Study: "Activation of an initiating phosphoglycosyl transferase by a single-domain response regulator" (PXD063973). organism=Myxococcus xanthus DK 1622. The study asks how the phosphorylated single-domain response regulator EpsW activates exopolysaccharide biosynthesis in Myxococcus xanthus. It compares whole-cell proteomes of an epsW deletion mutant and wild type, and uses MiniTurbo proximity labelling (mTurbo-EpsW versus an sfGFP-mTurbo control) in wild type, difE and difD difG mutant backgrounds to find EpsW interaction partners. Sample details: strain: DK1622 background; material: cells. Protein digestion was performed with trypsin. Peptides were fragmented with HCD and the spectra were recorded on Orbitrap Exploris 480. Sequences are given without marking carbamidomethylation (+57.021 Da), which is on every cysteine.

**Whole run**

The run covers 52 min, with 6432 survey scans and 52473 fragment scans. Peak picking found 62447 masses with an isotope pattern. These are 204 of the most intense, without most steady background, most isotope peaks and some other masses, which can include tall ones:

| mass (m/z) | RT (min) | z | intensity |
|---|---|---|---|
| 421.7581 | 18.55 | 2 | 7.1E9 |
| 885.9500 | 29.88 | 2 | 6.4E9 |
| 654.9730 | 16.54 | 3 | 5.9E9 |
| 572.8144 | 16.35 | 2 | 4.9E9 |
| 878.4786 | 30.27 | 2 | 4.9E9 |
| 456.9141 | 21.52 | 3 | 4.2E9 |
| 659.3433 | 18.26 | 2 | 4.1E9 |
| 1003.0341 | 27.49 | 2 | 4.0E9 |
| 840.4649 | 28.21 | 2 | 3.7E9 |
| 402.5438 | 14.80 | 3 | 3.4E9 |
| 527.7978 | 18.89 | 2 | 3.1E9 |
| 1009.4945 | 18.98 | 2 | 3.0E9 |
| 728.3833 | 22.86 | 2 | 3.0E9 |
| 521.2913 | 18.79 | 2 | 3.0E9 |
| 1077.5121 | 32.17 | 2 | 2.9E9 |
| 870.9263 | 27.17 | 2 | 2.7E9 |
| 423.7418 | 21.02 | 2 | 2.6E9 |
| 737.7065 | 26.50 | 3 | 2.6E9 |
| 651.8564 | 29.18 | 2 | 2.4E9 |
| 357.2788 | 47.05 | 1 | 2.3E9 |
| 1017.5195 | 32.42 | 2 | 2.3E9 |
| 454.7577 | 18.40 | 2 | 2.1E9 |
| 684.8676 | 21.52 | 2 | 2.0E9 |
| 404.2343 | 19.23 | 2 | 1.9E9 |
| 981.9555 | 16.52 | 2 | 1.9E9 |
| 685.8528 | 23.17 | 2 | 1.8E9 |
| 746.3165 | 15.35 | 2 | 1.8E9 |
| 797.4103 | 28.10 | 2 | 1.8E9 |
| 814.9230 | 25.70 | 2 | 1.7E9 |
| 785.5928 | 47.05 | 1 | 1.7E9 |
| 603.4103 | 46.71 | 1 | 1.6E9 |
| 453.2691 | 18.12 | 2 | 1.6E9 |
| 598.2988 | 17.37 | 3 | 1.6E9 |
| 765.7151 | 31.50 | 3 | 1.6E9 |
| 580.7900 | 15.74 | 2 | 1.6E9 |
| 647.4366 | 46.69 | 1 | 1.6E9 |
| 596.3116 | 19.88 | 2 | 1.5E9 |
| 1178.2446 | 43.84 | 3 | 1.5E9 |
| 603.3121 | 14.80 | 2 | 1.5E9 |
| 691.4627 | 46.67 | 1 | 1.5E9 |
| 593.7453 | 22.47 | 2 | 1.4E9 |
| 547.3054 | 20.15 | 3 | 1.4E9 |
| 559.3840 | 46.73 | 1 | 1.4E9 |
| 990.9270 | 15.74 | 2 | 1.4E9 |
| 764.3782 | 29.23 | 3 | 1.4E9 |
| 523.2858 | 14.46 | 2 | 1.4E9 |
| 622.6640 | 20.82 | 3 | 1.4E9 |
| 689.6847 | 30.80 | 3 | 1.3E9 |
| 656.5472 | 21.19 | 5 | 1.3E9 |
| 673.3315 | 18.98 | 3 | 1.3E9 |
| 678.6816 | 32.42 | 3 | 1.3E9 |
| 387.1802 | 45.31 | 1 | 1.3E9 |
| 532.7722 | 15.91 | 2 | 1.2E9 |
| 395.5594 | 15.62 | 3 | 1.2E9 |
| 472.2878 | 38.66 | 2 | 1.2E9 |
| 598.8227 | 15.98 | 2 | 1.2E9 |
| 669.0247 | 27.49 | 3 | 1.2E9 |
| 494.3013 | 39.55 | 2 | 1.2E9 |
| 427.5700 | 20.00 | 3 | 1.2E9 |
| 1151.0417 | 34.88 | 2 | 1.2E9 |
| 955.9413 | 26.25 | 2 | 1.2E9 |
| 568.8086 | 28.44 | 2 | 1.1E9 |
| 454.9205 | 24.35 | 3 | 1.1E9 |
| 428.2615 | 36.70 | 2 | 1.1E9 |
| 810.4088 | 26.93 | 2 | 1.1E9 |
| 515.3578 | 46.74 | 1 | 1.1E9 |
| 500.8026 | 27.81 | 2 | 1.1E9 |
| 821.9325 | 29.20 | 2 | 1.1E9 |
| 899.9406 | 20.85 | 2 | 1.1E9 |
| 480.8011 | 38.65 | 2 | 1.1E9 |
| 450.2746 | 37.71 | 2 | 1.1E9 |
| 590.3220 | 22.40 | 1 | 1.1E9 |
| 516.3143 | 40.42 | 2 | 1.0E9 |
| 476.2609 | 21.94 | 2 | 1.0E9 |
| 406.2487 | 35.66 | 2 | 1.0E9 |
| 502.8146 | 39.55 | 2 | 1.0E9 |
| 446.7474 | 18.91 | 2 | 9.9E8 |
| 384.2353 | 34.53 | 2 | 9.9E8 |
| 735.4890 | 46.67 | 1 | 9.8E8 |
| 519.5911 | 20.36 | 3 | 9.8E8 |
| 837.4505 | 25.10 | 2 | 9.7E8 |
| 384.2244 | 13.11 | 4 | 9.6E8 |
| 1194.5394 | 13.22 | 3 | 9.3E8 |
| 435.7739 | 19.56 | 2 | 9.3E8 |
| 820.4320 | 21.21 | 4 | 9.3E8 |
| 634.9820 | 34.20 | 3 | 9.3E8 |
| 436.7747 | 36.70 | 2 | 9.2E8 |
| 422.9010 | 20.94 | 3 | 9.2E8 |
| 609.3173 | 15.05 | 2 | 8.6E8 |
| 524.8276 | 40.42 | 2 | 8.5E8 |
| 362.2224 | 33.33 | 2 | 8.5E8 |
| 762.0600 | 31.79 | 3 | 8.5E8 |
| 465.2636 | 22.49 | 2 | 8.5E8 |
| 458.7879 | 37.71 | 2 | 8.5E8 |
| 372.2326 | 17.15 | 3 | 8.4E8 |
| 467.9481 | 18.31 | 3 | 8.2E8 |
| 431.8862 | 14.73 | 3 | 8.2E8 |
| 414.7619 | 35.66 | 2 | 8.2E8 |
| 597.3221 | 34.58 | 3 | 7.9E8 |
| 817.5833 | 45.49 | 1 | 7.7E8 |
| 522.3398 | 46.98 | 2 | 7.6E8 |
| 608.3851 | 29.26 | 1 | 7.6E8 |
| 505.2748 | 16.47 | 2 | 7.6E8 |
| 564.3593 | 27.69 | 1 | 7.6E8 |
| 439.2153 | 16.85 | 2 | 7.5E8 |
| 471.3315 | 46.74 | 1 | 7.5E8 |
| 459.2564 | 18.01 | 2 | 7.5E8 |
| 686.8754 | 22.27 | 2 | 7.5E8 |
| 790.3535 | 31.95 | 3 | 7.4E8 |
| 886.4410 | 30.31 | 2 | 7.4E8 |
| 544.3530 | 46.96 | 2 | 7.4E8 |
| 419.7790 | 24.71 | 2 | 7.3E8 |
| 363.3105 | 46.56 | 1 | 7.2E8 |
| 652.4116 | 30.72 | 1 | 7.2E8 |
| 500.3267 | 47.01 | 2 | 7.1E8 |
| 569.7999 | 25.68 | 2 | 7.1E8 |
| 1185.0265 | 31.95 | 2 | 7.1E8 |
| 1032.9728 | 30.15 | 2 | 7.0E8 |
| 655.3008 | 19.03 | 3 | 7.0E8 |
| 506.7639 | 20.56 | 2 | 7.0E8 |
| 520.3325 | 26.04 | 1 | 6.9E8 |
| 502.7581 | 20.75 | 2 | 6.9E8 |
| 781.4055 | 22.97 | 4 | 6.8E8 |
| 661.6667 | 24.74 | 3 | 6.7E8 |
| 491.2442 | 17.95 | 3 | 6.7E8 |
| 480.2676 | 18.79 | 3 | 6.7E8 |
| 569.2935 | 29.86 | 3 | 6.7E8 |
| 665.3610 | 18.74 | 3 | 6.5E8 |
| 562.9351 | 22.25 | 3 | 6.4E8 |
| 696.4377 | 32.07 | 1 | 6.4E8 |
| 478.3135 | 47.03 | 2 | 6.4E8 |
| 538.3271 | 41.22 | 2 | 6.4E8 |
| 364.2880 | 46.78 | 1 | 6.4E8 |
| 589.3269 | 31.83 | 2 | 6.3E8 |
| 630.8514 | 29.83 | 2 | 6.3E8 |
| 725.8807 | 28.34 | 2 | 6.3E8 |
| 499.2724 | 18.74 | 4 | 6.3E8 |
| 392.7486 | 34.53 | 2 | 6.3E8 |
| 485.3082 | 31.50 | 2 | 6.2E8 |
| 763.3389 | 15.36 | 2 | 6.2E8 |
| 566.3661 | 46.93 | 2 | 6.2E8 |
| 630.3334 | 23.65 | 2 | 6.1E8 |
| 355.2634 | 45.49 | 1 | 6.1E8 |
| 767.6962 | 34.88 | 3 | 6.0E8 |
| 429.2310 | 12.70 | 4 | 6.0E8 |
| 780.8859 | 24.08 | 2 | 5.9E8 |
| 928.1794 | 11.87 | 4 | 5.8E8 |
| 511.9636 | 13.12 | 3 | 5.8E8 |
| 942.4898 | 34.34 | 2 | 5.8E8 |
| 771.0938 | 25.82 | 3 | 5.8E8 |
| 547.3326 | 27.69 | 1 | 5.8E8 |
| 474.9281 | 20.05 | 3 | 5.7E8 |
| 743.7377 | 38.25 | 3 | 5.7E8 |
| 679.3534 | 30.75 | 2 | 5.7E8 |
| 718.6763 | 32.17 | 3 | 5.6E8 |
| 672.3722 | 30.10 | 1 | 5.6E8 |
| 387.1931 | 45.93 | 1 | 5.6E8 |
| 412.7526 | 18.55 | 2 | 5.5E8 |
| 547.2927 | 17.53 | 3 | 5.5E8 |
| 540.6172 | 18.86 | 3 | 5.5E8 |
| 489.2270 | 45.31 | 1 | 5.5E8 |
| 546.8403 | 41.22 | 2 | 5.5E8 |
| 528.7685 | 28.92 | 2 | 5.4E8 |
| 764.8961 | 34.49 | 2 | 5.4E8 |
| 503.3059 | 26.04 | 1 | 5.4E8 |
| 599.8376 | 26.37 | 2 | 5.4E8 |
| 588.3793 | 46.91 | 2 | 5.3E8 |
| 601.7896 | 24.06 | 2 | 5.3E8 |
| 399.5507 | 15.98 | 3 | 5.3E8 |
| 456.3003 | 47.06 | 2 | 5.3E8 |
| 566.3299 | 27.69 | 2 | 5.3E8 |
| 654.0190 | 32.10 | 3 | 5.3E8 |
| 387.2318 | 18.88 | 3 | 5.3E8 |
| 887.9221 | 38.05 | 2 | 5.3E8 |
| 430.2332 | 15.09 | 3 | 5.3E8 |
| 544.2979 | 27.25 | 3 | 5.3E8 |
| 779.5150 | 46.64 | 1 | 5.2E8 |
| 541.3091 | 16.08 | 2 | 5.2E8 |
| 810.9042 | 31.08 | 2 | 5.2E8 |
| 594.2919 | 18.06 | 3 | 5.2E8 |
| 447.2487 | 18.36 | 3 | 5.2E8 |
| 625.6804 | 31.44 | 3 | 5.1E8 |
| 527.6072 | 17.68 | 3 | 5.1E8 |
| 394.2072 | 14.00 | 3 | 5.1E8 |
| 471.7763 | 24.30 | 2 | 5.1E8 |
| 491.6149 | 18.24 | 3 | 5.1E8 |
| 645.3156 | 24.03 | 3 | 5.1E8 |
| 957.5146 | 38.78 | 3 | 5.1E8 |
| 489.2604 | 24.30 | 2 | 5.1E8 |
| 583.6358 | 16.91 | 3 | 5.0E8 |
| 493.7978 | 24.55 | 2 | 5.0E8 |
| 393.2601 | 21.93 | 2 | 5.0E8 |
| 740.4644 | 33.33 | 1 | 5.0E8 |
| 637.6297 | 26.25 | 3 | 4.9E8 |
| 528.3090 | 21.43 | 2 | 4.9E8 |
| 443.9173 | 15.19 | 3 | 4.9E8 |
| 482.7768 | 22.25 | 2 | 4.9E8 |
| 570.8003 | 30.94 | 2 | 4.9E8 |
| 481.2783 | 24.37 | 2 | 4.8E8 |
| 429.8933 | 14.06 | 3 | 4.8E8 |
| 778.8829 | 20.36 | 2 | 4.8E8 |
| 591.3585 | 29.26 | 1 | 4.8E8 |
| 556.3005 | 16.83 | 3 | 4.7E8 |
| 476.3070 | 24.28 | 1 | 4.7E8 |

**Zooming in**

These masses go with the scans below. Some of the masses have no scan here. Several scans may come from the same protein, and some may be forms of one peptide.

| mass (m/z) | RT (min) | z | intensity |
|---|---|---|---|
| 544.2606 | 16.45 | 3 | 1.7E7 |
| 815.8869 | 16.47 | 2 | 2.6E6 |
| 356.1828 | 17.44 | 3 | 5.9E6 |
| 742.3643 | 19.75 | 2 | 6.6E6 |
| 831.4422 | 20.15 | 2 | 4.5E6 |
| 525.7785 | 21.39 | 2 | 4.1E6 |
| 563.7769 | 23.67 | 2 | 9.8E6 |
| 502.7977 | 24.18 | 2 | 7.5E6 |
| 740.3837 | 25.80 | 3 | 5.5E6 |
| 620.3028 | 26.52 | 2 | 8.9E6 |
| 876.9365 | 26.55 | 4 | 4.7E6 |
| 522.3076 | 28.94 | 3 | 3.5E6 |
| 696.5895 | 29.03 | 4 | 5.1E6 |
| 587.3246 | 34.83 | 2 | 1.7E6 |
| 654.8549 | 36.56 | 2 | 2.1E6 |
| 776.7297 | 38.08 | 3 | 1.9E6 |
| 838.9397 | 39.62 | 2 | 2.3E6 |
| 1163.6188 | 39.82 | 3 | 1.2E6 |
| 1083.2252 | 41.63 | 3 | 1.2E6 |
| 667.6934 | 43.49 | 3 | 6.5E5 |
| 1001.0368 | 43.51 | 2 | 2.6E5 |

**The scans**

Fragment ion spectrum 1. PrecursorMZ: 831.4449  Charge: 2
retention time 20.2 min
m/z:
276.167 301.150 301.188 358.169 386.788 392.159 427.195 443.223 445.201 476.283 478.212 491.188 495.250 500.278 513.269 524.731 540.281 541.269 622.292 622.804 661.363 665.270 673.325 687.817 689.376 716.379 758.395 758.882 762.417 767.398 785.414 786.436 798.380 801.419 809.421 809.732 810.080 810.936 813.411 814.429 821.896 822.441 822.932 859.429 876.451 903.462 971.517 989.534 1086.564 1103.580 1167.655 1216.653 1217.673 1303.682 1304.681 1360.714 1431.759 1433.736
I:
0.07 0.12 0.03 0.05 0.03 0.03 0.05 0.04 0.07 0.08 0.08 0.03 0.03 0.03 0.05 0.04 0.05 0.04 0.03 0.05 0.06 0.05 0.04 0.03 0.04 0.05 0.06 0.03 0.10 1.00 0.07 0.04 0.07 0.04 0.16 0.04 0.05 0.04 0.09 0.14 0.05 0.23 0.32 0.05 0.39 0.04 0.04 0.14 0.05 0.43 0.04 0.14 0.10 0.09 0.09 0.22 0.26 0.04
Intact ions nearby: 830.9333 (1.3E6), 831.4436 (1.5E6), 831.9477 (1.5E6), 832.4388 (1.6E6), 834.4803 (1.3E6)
Labelled peaks:
276.17  y2
476.28  y4
661.36  y6
762.42  y7
876.45  y8
989.53  y9
1103.58  y10
1216.65  y11
1303.68  y12
1360.71  y13
1431.76  y14
716.38  y14++
301.15  b3
358.17  b4
445.20  b5
785.41  b8
859.43  y8-NH3
971.52  y9-H2O
1086.56  y10-NH3
427.20  b5-H2O
540.28  b6-H2O
541.27  b6-NH3
767.40  b8-H2O
443.22  NINT internal
1304.68  y12 iso1
Peptide call: TQAGSININTNASLTR via the M+1 peak (90%)
Source protein: Radical SAM domain protein (MXAN_4145, Q1D4V3)

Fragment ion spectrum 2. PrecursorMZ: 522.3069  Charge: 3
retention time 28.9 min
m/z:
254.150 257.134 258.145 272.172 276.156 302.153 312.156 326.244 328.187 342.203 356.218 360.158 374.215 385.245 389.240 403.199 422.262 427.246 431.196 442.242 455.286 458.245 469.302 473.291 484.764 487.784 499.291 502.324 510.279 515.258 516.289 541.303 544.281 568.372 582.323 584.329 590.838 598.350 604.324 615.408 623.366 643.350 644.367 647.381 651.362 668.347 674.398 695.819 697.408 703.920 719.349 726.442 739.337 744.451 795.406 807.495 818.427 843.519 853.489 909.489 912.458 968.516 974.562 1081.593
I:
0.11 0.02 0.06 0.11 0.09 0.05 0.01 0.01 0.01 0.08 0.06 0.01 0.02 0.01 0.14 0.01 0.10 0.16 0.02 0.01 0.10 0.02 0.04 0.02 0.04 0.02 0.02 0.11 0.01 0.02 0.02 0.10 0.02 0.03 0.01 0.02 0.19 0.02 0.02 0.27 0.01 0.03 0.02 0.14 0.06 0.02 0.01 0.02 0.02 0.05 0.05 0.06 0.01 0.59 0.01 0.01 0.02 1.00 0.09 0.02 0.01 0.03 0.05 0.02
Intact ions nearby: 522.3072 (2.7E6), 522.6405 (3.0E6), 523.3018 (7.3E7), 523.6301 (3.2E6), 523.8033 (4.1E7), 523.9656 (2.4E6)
Labelled peaks:
272.17  y2
515.26  y4
643.35  y5
853.49  y7
427.25  y7++
968.52  y8
484.76  y8++
1081.59  y9
541.30  y9++
590.84  y10++
703.92  y12++
385.25  b4
647.38  b12++
582.32  y10-NH3++
254.15  b3-H2O
326.24  LLV internal
328.19  VLD internal
Peptide call: GTLLVLDPLKNEPR (99%)
Source protein: Outer membrane lipoprotein carrier protein LolA (lolA, Q1DC93)
Probable second peptide in the scan: AMVELLIEK/2 at m/z 523.30, with y2 276.16, b3 302.15, y3 389.24, b4 431.20, y4 502.32, b5 544.28, y5 615.41, y6 744.45, y7 843.52, y8 974.56

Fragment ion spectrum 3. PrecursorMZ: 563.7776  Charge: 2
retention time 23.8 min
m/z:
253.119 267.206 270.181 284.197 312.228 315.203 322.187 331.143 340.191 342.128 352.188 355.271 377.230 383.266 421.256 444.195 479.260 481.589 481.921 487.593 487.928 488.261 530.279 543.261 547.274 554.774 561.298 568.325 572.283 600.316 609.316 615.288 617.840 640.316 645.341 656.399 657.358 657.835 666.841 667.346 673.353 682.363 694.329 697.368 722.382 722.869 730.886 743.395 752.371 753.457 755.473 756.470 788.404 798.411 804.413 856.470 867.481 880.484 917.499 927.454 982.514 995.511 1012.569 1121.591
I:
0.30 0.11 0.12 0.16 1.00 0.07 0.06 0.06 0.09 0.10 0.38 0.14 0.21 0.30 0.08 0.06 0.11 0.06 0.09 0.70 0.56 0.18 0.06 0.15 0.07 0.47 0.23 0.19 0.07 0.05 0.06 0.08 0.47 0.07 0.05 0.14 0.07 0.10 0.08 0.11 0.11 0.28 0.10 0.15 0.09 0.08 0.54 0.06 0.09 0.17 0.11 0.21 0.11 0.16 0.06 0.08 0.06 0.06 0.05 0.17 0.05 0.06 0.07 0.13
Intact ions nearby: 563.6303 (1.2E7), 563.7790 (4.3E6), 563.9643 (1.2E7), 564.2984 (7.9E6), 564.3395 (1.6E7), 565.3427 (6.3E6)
Labelled peaks:
322.19  y2
421.26  y3
568.33  y4
697.37  y5
798.41  y6
927.45  y7
554.77  prec-H2O++
Peptide call: QAETEFVFR (90%)
Source protein: Uncharacterized protein (MXAN_1366, Q1DCK0)

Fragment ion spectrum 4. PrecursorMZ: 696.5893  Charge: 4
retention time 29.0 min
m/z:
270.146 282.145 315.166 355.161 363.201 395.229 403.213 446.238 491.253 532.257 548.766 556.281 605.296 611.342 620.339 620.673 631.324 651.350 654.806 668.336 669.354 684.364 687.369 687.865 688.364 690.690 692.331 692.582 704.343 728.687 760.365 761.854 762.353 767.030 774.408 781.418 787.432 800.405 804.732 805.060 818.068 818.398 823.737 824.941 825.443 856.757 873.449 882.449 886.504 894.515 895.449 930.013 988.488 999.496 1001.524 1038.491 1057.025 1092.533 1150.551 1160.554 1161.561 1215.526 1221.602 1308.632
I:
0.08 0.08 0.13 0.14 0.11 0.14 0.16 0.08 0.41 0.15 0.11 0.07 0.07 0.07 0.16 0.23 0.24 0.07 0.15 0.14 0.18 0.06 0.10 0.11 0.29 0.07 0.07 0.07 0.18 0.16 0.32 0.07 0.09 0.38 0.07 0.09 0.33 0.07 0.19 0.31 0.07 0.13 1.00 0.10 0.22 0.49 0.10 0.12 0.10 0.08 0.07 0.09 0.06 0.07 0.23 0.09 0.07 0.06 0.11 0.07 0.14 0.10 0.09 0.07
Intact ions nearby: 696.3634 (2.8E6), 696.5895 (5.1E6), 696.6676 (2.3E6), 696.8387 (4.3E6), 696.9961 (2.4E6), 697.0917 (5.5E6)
Labelled peaks:
395.23  y3
491.25  y8++
548.77  y9++
654.81  y11++
704.34  y12++
761.85  y13++
818.40  y14++
882.45  y15++
999.50  y17++
1057.03  y18++
1092.53  y19++
728.69  y19+++
767.03  y20+++
804.73  y21+++
823.74  y22+++
856.76  y23+++
315.17  b3
631.32  b12++
873.45  y15-H2O++
355.16  b4-NH3
692.33  prec-NH3++++
363.20  SFK internal
692.58  prec-NH3++++ iso1
762.35  y13++ iso1
805.06  y21+++ iso1
Peptide call: TNVGLDADSFKLDVPDDTRVDDFTK (99%)
Source protein: Outer membrane lipoprotein carrier protein LolA (lolA, Q1DC93)
Probable second peptide in the scan: GLGYDVVEIDVGR/2 at m/z 696.36, with y4 446.24, b6 605.30, y6 688.36, y7 787.43, y8 886.50, y9 1001.52

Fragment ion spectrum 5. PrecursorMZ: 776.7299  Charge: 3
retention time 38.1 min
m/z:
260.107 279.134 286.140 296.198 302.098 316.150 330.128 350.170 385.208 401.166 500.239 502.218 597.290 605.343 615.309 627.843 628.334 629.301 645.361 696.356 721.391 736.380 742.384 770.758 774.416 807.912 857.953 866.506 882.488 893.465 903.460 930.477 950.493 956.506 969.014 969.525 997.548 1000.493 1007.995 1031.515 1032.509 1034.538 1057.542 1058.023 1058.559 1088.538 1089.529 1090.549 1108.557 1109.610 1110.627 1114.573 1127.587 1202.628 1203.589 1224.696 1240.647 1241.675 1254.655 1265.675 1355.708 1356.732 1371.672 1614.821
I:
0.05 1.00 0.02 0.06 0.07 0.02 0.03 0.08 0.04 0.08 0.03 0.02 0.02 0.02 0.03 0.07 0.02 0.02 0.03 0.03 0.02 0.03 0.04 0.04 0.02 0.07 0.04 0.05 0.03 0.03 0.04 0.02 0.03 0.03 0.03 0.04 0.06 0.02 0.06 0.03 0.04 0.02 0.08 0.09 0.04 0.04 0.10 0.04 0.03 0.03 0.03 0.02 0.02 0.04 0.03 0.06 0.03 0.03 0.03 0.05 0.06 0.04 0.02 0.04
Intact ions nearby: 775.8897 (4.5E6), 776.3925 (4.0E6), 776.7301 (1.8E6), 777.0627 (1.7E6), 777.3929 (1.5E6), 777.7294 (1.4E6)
Labelled peaks: -
Peptide call: no reliable match

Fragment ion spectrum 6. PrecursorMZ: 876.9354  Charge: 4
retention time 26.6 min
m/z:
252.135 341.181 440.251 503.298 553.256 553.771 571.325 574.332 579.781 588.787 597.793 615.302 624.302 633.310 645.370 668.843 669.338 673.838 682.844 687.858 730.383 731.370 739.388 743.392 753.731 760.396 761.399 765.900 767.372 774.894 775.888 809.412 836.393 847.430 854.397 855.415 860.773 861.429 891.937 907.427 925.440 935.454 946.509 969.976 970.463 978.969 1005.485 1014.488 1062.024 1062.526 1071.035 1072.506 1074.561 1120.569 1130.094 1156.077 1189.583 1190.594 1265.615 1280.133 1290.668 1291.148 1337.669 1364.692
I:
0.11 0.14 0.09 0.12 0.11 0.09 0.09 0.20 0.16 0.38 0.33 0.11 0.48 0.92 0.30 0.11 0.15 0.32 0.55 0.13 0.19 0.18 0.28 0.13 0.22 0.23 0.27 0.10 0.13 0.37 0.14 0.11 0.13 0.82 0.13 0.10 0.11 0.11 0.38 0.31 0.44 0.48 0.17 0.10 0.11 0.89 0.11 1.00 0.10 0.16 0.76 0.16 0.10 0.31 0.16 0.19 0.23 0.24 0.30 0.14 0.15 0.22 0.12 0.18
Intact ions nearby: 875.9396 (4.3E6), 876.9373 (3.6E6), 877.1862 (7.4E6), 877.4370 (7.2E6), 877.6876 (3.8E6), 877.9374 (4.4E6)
Labelled peaks:
503.30  y4
574.33  y5
645.37  y6
760.40  y7
847.43  y8
946.51  y9
1074.56  y10
1189.58  y11
687.86  y13++
731.37  y14++
891.94  y17++
935.45  y18++
1014.49  y20++
1071.04  y21++
1120.57  y22++
1156.08  y23++
1290.67  y26++
860.77  y26+++
767.37  b8
854.40  b9
925.44  b10
597.79  b13++
1265.62  b14
633.31  b14++
1364.69  b15
682.84  b15++
739.39  b16++
774.89  b17++
1280.13  b27++
970.46  y19-NH3++
1005.49  y20-H2O++
1062.02  y21-H2O++
1062.53  y21-NH3++
836.39  b9-H2O
907.43  b10-H2O
588.79  b13-H2O++
624.30  b14-H2O++
673.84  b15-H2O++
730.38  b16-H2O++
765.90  b17-H2O++
809.41  b18-H2O++
969.98  b21-H2O++
341.18  APTA internal
440.25  PTAAV internal
1190.59  y11 iso1
Peptide call: TAHLGDTASAPTAAVLASSSFSSGKDQVSDAANTLR (99%)
Source protein: Uncharacterized protein (MXAN_1366, Q1DCK0)

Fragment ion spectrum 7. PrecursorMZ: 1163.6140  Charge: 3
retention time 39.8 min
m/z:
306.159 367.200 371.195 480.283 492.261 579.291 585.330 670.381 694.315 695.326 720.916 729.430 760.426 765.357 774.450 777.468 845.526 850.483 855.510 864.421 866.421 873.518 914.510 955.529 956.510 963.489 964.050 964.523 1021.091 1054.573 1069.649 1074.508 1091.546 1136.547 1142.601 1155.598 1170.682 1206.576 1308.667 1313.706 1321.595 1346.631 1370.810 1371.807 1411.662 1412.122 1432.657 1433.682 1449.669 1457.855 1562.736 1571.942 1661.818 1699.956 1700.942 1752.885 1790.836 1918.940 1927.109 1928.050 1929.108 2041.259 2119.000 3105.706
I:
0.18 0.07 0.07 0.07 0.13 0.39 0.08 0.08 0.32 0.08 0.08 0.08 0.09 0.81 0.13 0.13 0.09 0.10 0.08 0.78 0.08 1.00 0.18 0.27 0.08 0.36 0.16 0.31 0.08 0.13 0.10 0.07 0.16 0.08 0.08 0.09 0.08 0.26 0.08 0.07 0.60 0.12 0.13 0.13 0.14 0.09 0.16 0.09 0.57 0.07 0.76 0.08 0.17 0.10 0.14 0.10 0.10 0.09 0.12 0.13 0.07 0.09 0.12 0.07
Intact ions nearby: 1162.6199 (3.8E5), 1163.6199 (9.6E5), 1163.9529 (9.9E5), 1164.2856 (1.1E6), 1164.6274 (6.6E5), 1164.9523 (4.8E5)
Labelled peaks:
306.16  y2
492.26  y4
579.29  y5
694.32  y6
765.36  y7
864.42  y8
963.49  y9
1091.55  y10
1206.58  y11
1321.60  y12
1449.67  y13
1562.74  y14
1661.82  y15
1918.94  y17
2119.00  y19
1308.67  y24++
774.45  b8
873.52  b9
1069.65  b11
1170.68  b12
1370.81  b14
1457.86  b15
729.43  b15++
1699.96  b17
850.48  b17++
914.51  b18++
1927.11  b19
964.05  b19++
1074.51  y10-NH3
1432.66  y13-NH3
855.51  b9-H2O
720.92  b15-NH3++
955.53  b19-NH3++
845.53  a9
371.20  LEQ internal
1371.81  b14 iso1
Peptide call: LKVFGTGAVPVTSISLEQVLQDDQVVADSSVMR (99%)
Source protein: Uncharacterized protein (MXAN_1366, Q1DCK0)

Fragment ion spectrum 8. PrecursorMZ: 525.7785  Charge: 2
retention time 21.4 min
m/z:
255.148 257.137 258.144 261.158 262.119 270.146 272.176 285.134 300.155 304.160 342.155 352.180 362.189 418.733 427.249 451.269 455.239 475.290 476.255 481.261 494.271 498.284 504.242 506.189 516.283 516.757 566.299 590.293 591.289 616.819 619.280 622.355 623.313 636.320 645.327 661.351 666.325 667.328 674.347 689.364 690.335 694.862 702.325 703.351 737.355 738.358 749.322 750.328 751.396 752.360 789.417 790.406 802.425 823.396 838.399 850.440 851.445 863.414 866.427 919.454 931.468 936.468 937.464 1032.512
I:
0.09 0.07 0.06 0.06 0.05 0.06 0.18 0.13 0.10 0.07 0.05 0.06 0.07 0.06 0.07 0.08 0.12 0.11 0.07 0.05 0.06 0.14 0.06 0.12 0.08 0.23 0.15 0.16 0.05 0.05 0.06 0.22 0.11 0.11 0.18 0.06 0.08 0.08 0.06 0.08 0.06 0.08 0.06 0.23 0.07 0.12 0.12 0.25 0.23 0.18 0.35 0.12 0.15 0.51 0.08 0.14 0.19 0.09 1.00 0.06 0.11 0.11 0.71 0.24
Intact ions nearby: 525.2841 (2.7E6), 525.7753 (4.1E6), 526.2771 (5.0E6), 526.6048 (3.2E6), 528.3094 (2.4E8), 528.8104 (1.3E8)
Labelled peaks:
475.29  y4
622.36  y5
751.40  y6
866.43  y7
937.46  y8
300.16  b3
919.45  y8-H2O
504.24  EFNI internal
506.19  DEFN internal
Peptide call: LADEFNITK (99%)
Source protein: Outer membrane lipoprotein carrier protein LolA (lolA, Q1DC93)

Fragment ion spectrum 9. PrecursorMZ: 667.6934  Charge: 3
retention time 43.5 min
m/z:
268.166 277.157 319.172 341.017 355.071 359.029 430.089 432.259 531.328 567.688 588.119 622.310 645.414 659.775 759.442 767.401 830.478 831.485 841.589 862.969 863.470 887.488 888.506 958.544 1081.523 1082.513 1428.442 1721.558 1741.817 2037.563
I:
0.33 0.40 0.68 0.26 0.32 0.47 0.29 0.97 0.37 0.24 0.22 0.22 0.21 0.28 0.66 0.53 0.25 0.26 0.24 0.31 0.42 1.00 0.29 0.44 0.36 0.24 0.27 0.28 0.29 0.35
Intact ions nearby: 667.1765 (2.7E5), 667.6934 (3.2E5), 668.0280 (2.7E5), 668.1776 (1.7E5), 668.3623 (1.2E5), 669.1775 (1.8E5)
Labelled peaks:
319.17  y3
432.26  y4
531.33  y5
759.44  y7
830.48  y8
958.54  y10
862.97  y18++
277.16  b2
268.17  LPG internal
831.49  y8 iso1
863.47  y18++ iso1
Peptide call: YLPGILDAAEAGADLVLGSR (90%)
Source protein: Glycosyl transferase, group 2 family protein (MXAN_4719, Q1D392)

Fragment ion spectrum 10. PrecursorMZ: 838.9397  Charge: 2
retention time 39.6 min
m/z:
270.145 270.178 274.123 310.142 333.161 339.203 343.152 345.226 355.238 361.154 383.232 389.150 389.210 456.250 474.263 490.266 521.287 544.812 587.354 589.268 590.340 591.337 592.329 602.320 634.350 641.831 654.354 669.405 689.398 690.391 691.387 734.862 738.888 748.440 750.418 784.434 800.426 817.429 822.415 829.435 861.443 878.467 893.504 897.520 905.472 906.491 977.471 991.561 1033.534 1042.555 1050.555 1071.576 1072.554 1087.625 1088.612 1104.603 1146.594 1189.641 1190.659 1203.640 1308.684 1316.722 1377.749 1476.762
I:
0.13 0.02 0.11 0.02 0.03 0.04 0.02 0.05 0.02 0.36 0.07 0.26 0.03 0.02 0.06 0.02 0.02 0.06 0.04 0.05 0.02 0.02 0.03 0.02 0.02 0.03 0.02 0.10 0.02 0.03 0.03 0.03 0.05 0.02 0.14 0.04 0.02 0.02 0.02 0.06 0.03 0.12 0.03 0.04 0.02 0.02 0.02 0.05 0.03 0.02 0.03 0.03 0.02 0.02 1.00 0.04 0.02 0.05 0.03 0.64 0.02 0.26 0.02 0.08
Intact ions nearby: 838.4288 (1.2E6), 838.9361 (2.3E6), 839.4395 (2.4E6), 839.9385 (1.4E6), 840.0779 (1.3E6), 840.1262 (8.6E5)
Labelled peaks:
345.23  y3
474.26  y4
587.35  y5
750.42  y6
878.47  y7
991.56  y8
1088.61  y9
544.81  y9++
1203.64  y10
602.32  y10++
1316.72  y11
1476.76  y12
738.89  y12++
361.15  b3
589.27  b5
456.25  y4-H2O
861.44  y7-NH3
1071.58  y9-NH3
333.16  a3
274.12  LC internal
339.20  PLQ internal
389.15  CID internal
Peptide call: SLCIDPLQYLEVAR (99%)
Source protein: Radical SAM domain protein (MXAN_4145, Q1D4V3)

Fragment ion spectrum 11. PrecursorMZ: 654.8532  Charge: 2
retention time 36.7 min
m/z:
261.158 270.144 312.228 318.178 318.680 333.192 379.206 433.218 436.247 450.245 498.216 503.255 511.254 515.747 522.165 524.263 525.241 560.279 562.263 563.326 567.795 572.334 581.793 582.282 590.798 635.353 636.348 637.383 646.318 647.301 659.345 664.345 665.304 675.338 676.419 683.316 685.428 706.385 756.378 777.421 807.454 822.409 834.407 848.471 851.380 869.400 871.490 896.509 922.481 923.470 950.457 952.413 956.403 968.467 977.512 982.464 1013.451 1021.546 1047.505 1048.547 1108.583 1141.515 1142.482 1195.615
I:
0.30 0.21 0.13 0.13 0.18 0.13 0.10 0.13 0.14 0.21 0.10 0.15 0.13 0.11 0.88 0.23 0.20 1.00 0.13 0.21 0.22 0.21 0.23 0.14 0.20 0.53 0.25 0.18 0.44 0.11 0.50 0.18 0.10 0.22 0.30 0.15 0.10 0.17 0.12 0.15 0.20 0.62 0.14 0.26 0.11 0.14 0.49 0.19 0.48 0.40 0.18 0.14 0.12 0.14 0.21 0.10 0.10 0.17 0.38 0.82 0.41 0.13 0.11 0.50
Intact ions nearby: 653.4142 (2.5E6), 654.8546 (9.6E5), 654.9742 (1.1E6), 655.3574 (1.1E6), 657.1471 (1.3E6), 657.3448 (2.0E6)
Labelled peaks:
333.19  y2
664.35  y5
777.42  y6
848.47  y7
977.51  y8
1048.55  y9
1195.62  y10
261.16  b2
Peptide call: IFAEALTMVWK (99%)
Source protein: Glycosyl transferase, group 2 family protein (MXAN_4719, Q1D392)
Probable second peptide in the scan: NAHSATTWSGQYVGGAEAR/3 at m/z 654.97, with y5 503.26, y6 560.28, y7 659.35, y8 822.41

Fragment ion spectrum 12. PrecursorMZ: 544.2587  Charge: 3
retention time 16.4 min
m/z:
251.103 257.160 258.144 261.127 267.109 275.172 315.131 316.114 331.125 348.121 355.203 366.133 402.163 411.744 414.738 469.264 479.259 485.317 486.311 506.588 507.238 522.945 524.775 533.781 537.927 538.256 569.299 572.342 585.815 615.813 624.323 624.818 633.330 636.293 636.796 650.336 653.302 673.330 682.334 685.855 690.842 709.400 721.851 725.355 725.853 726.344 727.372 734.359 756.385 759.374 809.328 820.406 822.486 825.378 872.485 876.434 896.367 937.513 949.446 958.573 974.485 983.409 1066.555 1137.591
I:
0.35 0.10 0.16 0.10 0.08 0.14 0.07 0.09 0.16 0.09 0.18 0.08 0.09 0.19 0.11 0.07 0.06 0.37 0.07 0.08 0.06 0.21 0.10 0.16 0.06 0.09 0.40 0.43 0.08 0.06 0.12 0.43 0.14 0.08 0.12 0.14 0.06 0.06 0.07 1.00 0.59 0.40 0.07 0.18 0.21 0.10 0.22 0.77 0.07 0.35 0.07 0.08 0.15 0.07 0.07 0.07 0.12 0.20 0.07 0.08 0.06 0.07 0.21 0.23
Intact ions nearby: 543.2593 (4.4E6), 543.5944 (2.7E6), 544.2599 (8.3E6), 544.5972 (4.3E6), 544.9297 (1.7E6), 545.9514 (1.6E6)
Labelled peaks:
275.17  y2
572.34  y5
709.40  y6
355.20  y6++
822.49  y7
411.74  y7++
937.51  y8
469.26  y8++
1066.56  y9
533.78  y9++
1137.59  y10
569.30  y10++
633.33  y11++
690.84  y12++
734.36  y13++
251.10  b2
366.13  b3
257.16  y2-H2O
258.14  y2-NH3
524.78  y9-H2O++
624.32  y11-H2O++
624.82  y11-NH3++
682.33  y12-NH3++
725.36  y13-H2O++
725.85  y13-NH3++
348.12  b3-H2O
538.26  prec-H2O+++
315.13  DQA internal
316.11  AED internal
331.13  SDQ internal
402.16  SDQA internal
Peptide call: YSDQAEDIHSPLQK (90%)
Source protein: Fatty acid desaturase family protein (MXAN_6306, Q1CYU2)

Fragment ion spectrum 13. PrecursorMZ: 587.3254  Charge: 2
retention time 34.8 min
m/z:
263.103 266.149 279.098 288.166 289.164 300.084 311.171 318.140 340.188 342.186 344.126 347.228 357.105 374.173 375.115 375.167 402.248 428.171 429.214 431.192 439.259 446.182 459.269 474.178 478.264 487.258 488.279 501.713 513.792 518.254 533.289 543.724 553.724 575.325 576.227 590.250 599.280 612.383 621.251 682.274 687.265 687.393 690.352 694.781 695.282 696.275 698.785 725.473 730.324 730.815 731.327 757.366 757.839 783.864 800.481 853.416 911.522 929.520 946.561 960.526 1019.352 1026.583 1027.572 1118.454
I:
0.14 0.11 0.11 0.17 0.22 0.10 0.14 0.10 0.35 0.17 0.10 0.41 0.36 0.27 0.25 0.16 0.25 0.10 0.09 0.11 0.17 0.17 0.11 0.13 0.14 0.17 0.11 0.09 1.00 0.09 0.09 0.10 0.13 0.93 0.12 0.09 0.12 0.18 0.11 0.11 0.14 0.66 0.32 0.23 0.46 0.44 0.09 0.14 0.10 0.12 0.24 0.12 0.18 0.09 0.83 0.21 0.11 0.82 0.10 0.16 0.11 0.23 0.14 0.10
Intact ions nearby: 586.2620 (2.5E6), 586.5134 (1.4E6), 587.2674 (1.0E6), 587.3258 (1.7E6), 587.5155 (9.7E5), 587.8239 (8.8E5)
Labelled peaks:
289.16  y2
402.25  y3
687.39  y5
800.48  y6
929.52  y7
1026.58  y8
513.79  y8++
374.17  b3
487.26  b4
911.52  y7-H2O
340.19  PEL internal
439.26  PELV internal
Peptide call: FPELVWLNR (99%)
Source protein: Fatty acid desaturase family protein (MXAN_6306, Q1CYU2)

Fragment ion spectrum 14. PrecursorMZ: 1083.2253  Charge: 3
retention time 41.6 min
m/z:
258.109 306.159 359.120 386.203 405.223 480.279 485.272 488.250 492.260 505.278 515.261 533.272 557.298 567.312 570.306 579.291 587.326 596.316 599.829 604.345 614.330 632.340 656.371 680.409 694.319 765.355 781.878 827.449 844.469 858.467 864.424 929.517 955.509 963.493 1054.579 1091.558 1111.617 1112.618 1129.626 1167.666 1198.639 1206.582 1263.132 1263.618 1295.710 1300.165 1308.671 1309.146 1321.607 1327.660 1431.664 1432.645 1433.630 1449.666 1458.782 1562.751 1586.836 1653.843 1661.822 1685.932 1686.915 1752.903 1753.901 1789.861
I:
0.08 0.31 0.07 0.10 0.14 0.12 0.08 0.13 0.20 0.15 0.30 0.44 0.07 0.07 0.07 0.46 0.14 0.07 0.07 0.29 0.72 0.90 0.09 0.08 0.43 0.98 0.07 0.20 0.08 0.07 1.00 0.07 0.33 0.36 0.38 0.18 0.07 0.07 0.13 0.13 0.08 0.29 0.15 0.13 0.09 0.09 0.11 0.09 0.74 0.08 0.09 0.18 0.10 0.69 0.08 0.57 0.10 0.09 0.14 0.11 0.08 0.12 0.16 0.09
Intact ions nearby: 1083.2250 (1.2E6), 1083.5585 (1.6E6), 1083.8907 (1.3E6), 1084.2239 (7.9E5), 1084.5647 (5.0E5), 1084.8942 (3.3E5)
Relative to scan 7, the neutral mass is about 241.17 Da lighter. Shared peaks include scan 7's y9, y10, y11, y12, y13, y14, y15 and y24++. Shifted by that mass: scan 7's b8 to 533.27 (b6 here), b9 to 632.34 (b7 here), b12 to 929.52 (b10 here), b14 to 1129.63 (b12 here), b17 to 1458.78 (b15 here).
Labelled peaks:
306.16  y2
405.22  y3
492.26  y4
579.29  y5
694.32  y6
765.36  y7
864.42  y8
963.49  y9
1091.56  y10
1206.58  y11
1321.61  y12
1449.67  y13
1562.75  y14
781.88  y14++
1661.82  y15
1789.86  y16
1308.67  y24++
533.27  b6
632.34  b7
929.52  b10
1129.63  b12
1458.78  b15
1586.84  b16
1431.66  y13-H2O
1432.65  y13-NH3
515.26  b6-H2O
614.33  b7-H2O
1111.62  b12-H2O
1198.64  b13-H2O
505.28  a6
604.35  a7
258.11  EQ internal
359.12  QDD internal
1112.62  b12-H2O iso1
Peptide call: VFGTGAVPVTSISLEQVLQDDQVVADSSVMR (99%)
Source protein: Uncharacterized protein (MXAN_1366, Q1DCK0)

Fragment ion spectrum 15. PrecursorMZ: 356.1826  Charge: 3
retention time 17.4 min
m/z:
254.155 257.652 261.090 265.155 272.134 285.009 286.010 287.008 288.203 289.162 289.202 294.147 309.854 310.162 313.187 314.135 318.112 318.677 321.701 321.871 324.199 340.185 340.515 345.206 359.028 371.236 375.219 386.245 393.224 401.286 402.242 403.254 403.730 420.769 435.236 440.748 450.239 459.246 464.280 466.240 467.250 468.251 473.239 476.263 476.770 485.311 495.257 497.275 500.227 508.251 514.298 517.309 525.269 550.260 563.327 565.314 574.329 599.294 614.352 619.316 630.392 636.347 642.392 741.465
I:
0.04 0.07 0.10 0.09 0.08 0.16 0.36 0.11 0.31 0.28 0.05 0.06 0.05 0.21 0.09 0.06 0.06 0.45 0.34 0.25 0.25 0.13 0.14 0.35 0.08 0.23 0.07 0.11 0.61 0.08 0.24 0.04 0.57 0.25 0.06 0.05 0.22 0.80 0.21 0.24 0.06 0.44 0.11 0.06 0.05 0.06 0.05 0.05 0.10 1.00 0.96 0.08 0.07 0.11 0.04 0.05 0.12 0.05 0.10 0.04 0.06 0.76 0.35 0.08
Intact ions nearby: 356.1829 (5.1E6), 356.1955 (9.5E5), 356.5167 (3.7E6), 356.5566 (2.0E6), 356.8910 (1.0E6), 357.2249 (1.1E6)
Labelled peaks:
393.22  y3
508.25  y4
636.35  y5
318.68  y5++
375.22  y6++
403.73  y7++
468.25  y8++
261.09  b2
318.11  b3
619.32  y5-NH3
310.16  y5-NH3++
459.25  y8-H2O++
Peptide call: MEGIKDFAR (99%)
Source protein: Fatty acid desaturase family protein (MXAN_6306, Q1CYU2)

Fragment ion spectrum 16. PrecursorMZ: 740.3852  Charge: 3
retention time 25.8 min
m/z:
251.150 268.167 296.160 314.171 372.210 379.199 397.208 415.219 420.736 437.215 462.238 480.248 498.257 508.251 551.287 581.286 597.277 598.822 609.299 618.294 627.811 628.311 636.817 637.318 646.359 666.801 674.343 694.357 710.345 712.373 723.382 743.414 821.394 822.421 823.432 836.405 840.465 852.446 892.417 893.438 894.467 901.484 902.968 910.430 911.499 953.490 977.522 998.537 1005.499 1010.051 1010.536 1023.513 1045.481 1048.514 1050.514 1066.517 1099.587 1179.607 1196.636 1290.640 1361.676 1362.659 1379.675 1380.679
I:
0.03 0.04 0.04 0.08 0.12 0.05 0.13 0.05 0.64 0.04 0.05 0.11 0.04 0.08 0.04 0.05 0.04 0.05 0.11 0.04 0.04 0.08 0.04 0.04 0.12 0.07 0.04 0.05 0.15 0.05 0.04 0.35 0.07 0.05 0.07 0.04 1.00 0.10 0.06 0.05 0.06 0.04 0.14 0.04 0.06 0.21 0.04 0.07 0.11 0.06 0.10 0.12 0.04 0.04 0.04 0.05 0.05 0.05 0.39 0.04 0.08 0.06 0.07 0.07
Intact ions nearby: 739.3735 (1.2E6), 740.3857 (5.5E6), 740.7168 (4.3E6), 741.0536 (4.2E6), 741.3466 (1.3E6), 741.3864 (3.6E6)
Labelled peaks:
646.36  y6
743.41  y7
372.21  y7++
840.47  y8
420.74  y8++
911.50  y9
998.54  y10
1099.59  y11
1196.64  y12
598.82  y12++
852.45  y17++
902.97  y18++
953.49  y19++
314.17  b3
415.22  b4
910.43  b9
1023.51  b10
1379.68  b14
823.43  y8-NH3
1179.61  y12-NH3
296.16  b3-H2O
397.21  b4-H2O
498.26  b5-H2O
892.42  b9-H2O
1005.50  b10-H2O
1290.64  b13-H2O
1361.68  b14-H2O
251.15  HL internal
379.20  PPPS internal
437.22  ADHL internal
551.29  PTSAPP internal
1380.68  b14 iso1
Peptide call: EALTTAADHLPTSAPPPSAMLK (99%)
Source protein: Fatty acid desaturase family protein (MXAN_6306, Q1CYU2)

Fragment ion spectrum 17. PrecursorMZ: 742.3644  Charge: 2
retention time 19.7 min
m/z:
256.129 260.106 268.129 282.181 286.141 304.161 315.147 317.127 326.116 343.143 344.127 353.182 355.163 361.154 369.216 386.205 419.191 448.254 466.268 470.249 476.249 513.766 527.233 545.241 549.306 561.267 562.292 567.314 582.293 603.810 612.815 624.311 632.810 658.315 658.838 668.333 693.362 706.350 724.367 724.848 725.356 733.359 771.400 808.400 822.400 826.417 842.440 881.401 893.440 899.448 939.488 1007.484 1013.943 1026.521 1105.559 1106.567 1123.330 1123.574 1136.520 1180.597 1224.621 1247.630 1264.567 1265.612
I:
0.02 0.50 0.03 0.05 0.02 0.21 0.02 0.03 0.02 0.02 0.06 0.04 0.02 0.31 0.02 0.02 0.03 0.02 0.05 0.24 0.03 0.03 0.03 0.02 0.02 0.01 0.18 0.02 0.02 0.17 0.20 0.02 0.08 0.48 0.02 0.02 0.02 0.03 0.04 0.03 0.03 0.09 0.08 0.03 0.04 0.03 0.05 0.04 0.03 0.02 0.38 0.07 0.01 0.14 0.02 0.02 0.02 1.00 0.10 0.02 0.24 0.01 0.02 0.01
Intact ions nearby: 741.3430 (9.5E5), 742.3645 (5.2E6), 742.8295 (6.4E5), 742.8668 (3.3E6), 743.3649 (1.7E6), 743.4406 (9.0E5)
Labelled peaks:
304.16  y2
419.19  y3
561.27  y5
658.32  y6
771.40  y7
386.21  y7++
842.44  y8
939.49  y9
470.25  y9++
1026.52  y10
513.77  y10++
1123.57  y11
562.29  y11++
1224.62  y12
612.82  y12++
260.11  b2
361.15  b3
545.24  b5
826.42  b8
1105.56  y11-H2O
603.81  y12-H2O++
668.33  y13-NH3++
343.14  b3-H2O
344.13  b3-NH3
527.23  b5-H2O
808.40  b8-H2O
733.36  prec-H2O++
256.13  SPA internal
268.13  TPS-H2O internal
282.18  PAL internal
286.14  TPS internal
353.18  PSPA internal
355.16  PAAD internal
369.22  SPAL internal
466.27  PSPAL internal
1106.57  y11-H2O iso1
Peptide call: MQTPSPALPAADER (99%)
Source protein: Fatty acid desaturase family protein (MXAN_6306, Q1CYU2)

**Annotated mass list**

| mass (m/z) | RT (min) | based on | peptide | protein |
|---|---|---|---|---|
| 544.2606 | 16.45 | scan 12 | YSDQAEDIHSPLQK | Fatty acid desaturase family protein (Q1CYU2) |
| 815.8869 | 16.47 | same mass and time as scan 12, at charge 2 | YSDQAEDIHSPLQK | Fatty acid desaturase family protein (Q1CYU2) |
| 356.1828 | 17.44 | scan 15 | MEGIKDFAR | Fatty acid desaturase family protein (Q1CYU2) |
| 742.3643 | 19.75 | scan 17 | MQTPSPALPAADER | Fatty acid desaturase family protein (Q1CYU2) |
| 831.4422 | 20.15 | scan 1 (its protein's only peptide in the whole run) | TQAGSININTNASLTR via the M+1 peak | Radical SAM domain protein (Q1D4V3) (rests on one peptide) |
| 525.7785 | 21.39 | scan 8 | LADEFNITK | lolA |
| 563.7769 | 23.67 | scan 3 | QAETEFVFR | Uncharacterized protein (Q1DCK0) |
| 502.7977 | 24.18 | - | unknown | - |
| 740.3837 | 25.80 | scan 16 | EALTTAADHLPTSAPPPSAMLK | Fatty acid desaturase family protein (Q1CYU2) |
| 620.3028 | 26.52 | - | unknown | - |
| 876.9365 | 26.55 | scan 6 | TAHLGDTASAPTAAVLASSSFSSGKDQVSDAANTLR | Uncharacterized protein (Q1DCK0) |
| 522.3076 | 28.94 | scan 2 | GTLLVLDPLKNEPR | lolA |
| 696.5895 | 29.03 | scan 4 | TNVGLDADSFKLDVPDDTRVDDFTK | lolA |
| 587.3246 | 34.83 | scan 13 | FPELVWLNR | Fatty acid desaturase family protein (Q1CYU2) |
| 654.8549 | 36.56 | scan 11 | IFAEALTMVWK | Glycosyl transferase, group 2 family protein (Q1D392) |
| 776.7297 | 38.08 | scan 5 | unknown | - |
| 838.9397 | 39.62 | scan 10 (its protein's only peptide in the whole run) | SLCIDPLQYLEVAR | Radical SAM domain protein (Q1D4V3) (rests on one peptide) |
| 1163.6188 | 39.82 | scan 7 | LKVFGTGAVPVTSISLEQVLQDDQVVADSSVMR | Uncharacterized protein (Q1DCK0) |
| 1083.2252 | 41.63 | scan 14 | VFGTGAVPVTSISLEQVLQDDQVVADSSVMR | Uncharacterized protein (Q1DCK0) |
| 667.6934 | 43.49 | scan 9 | YLPGILDAAEAGADLVLGSR | Glycosyl transferase, group 2 family protein (Q1D392) |
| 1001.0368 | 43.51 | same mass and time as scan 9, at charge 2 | YLPGILDAAEAGADLVLGSR | Glycosyl transferase, group 2 family protein (Q1D392) |

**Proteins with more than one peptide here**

- Scans 1 and 10: 2 peptides of Radical SAM domain protein (MXAN_4145, Q1D4V3). These scans cover residues 289-304 and 393-406 of its 450 residues.
- Scans 2, 4 and 8: 3 peptides of Outer membrane lipoprotein carrier protein LolA (lolA, Q1DC93). These scans cover residues 125-133, 141-154 and 191-215 of its 219 residues.
- Scans 3, 6, 7 and 14: 4 peptides of Uncharacterized protein (MXAN_1366, Q1DCK0). These scans cover residues 64-132 and 154-162 of its 165 residues.
- Scans 9 and 11: 2 peptides of Glycosyl transferase, group 2 family protein (MXAN_4719, Q1D392). These scans cover residues 101-120 and 219-229 of its 234 residues.
- Scans 12, 13, 15, 16 and 17: 5 peptides of Fatty acid desaturase family protein (MXAN_6306, Q1CYU2). These scans cover residues 1-14, 105-118, 138-155 and 331-352 of its 354 residues.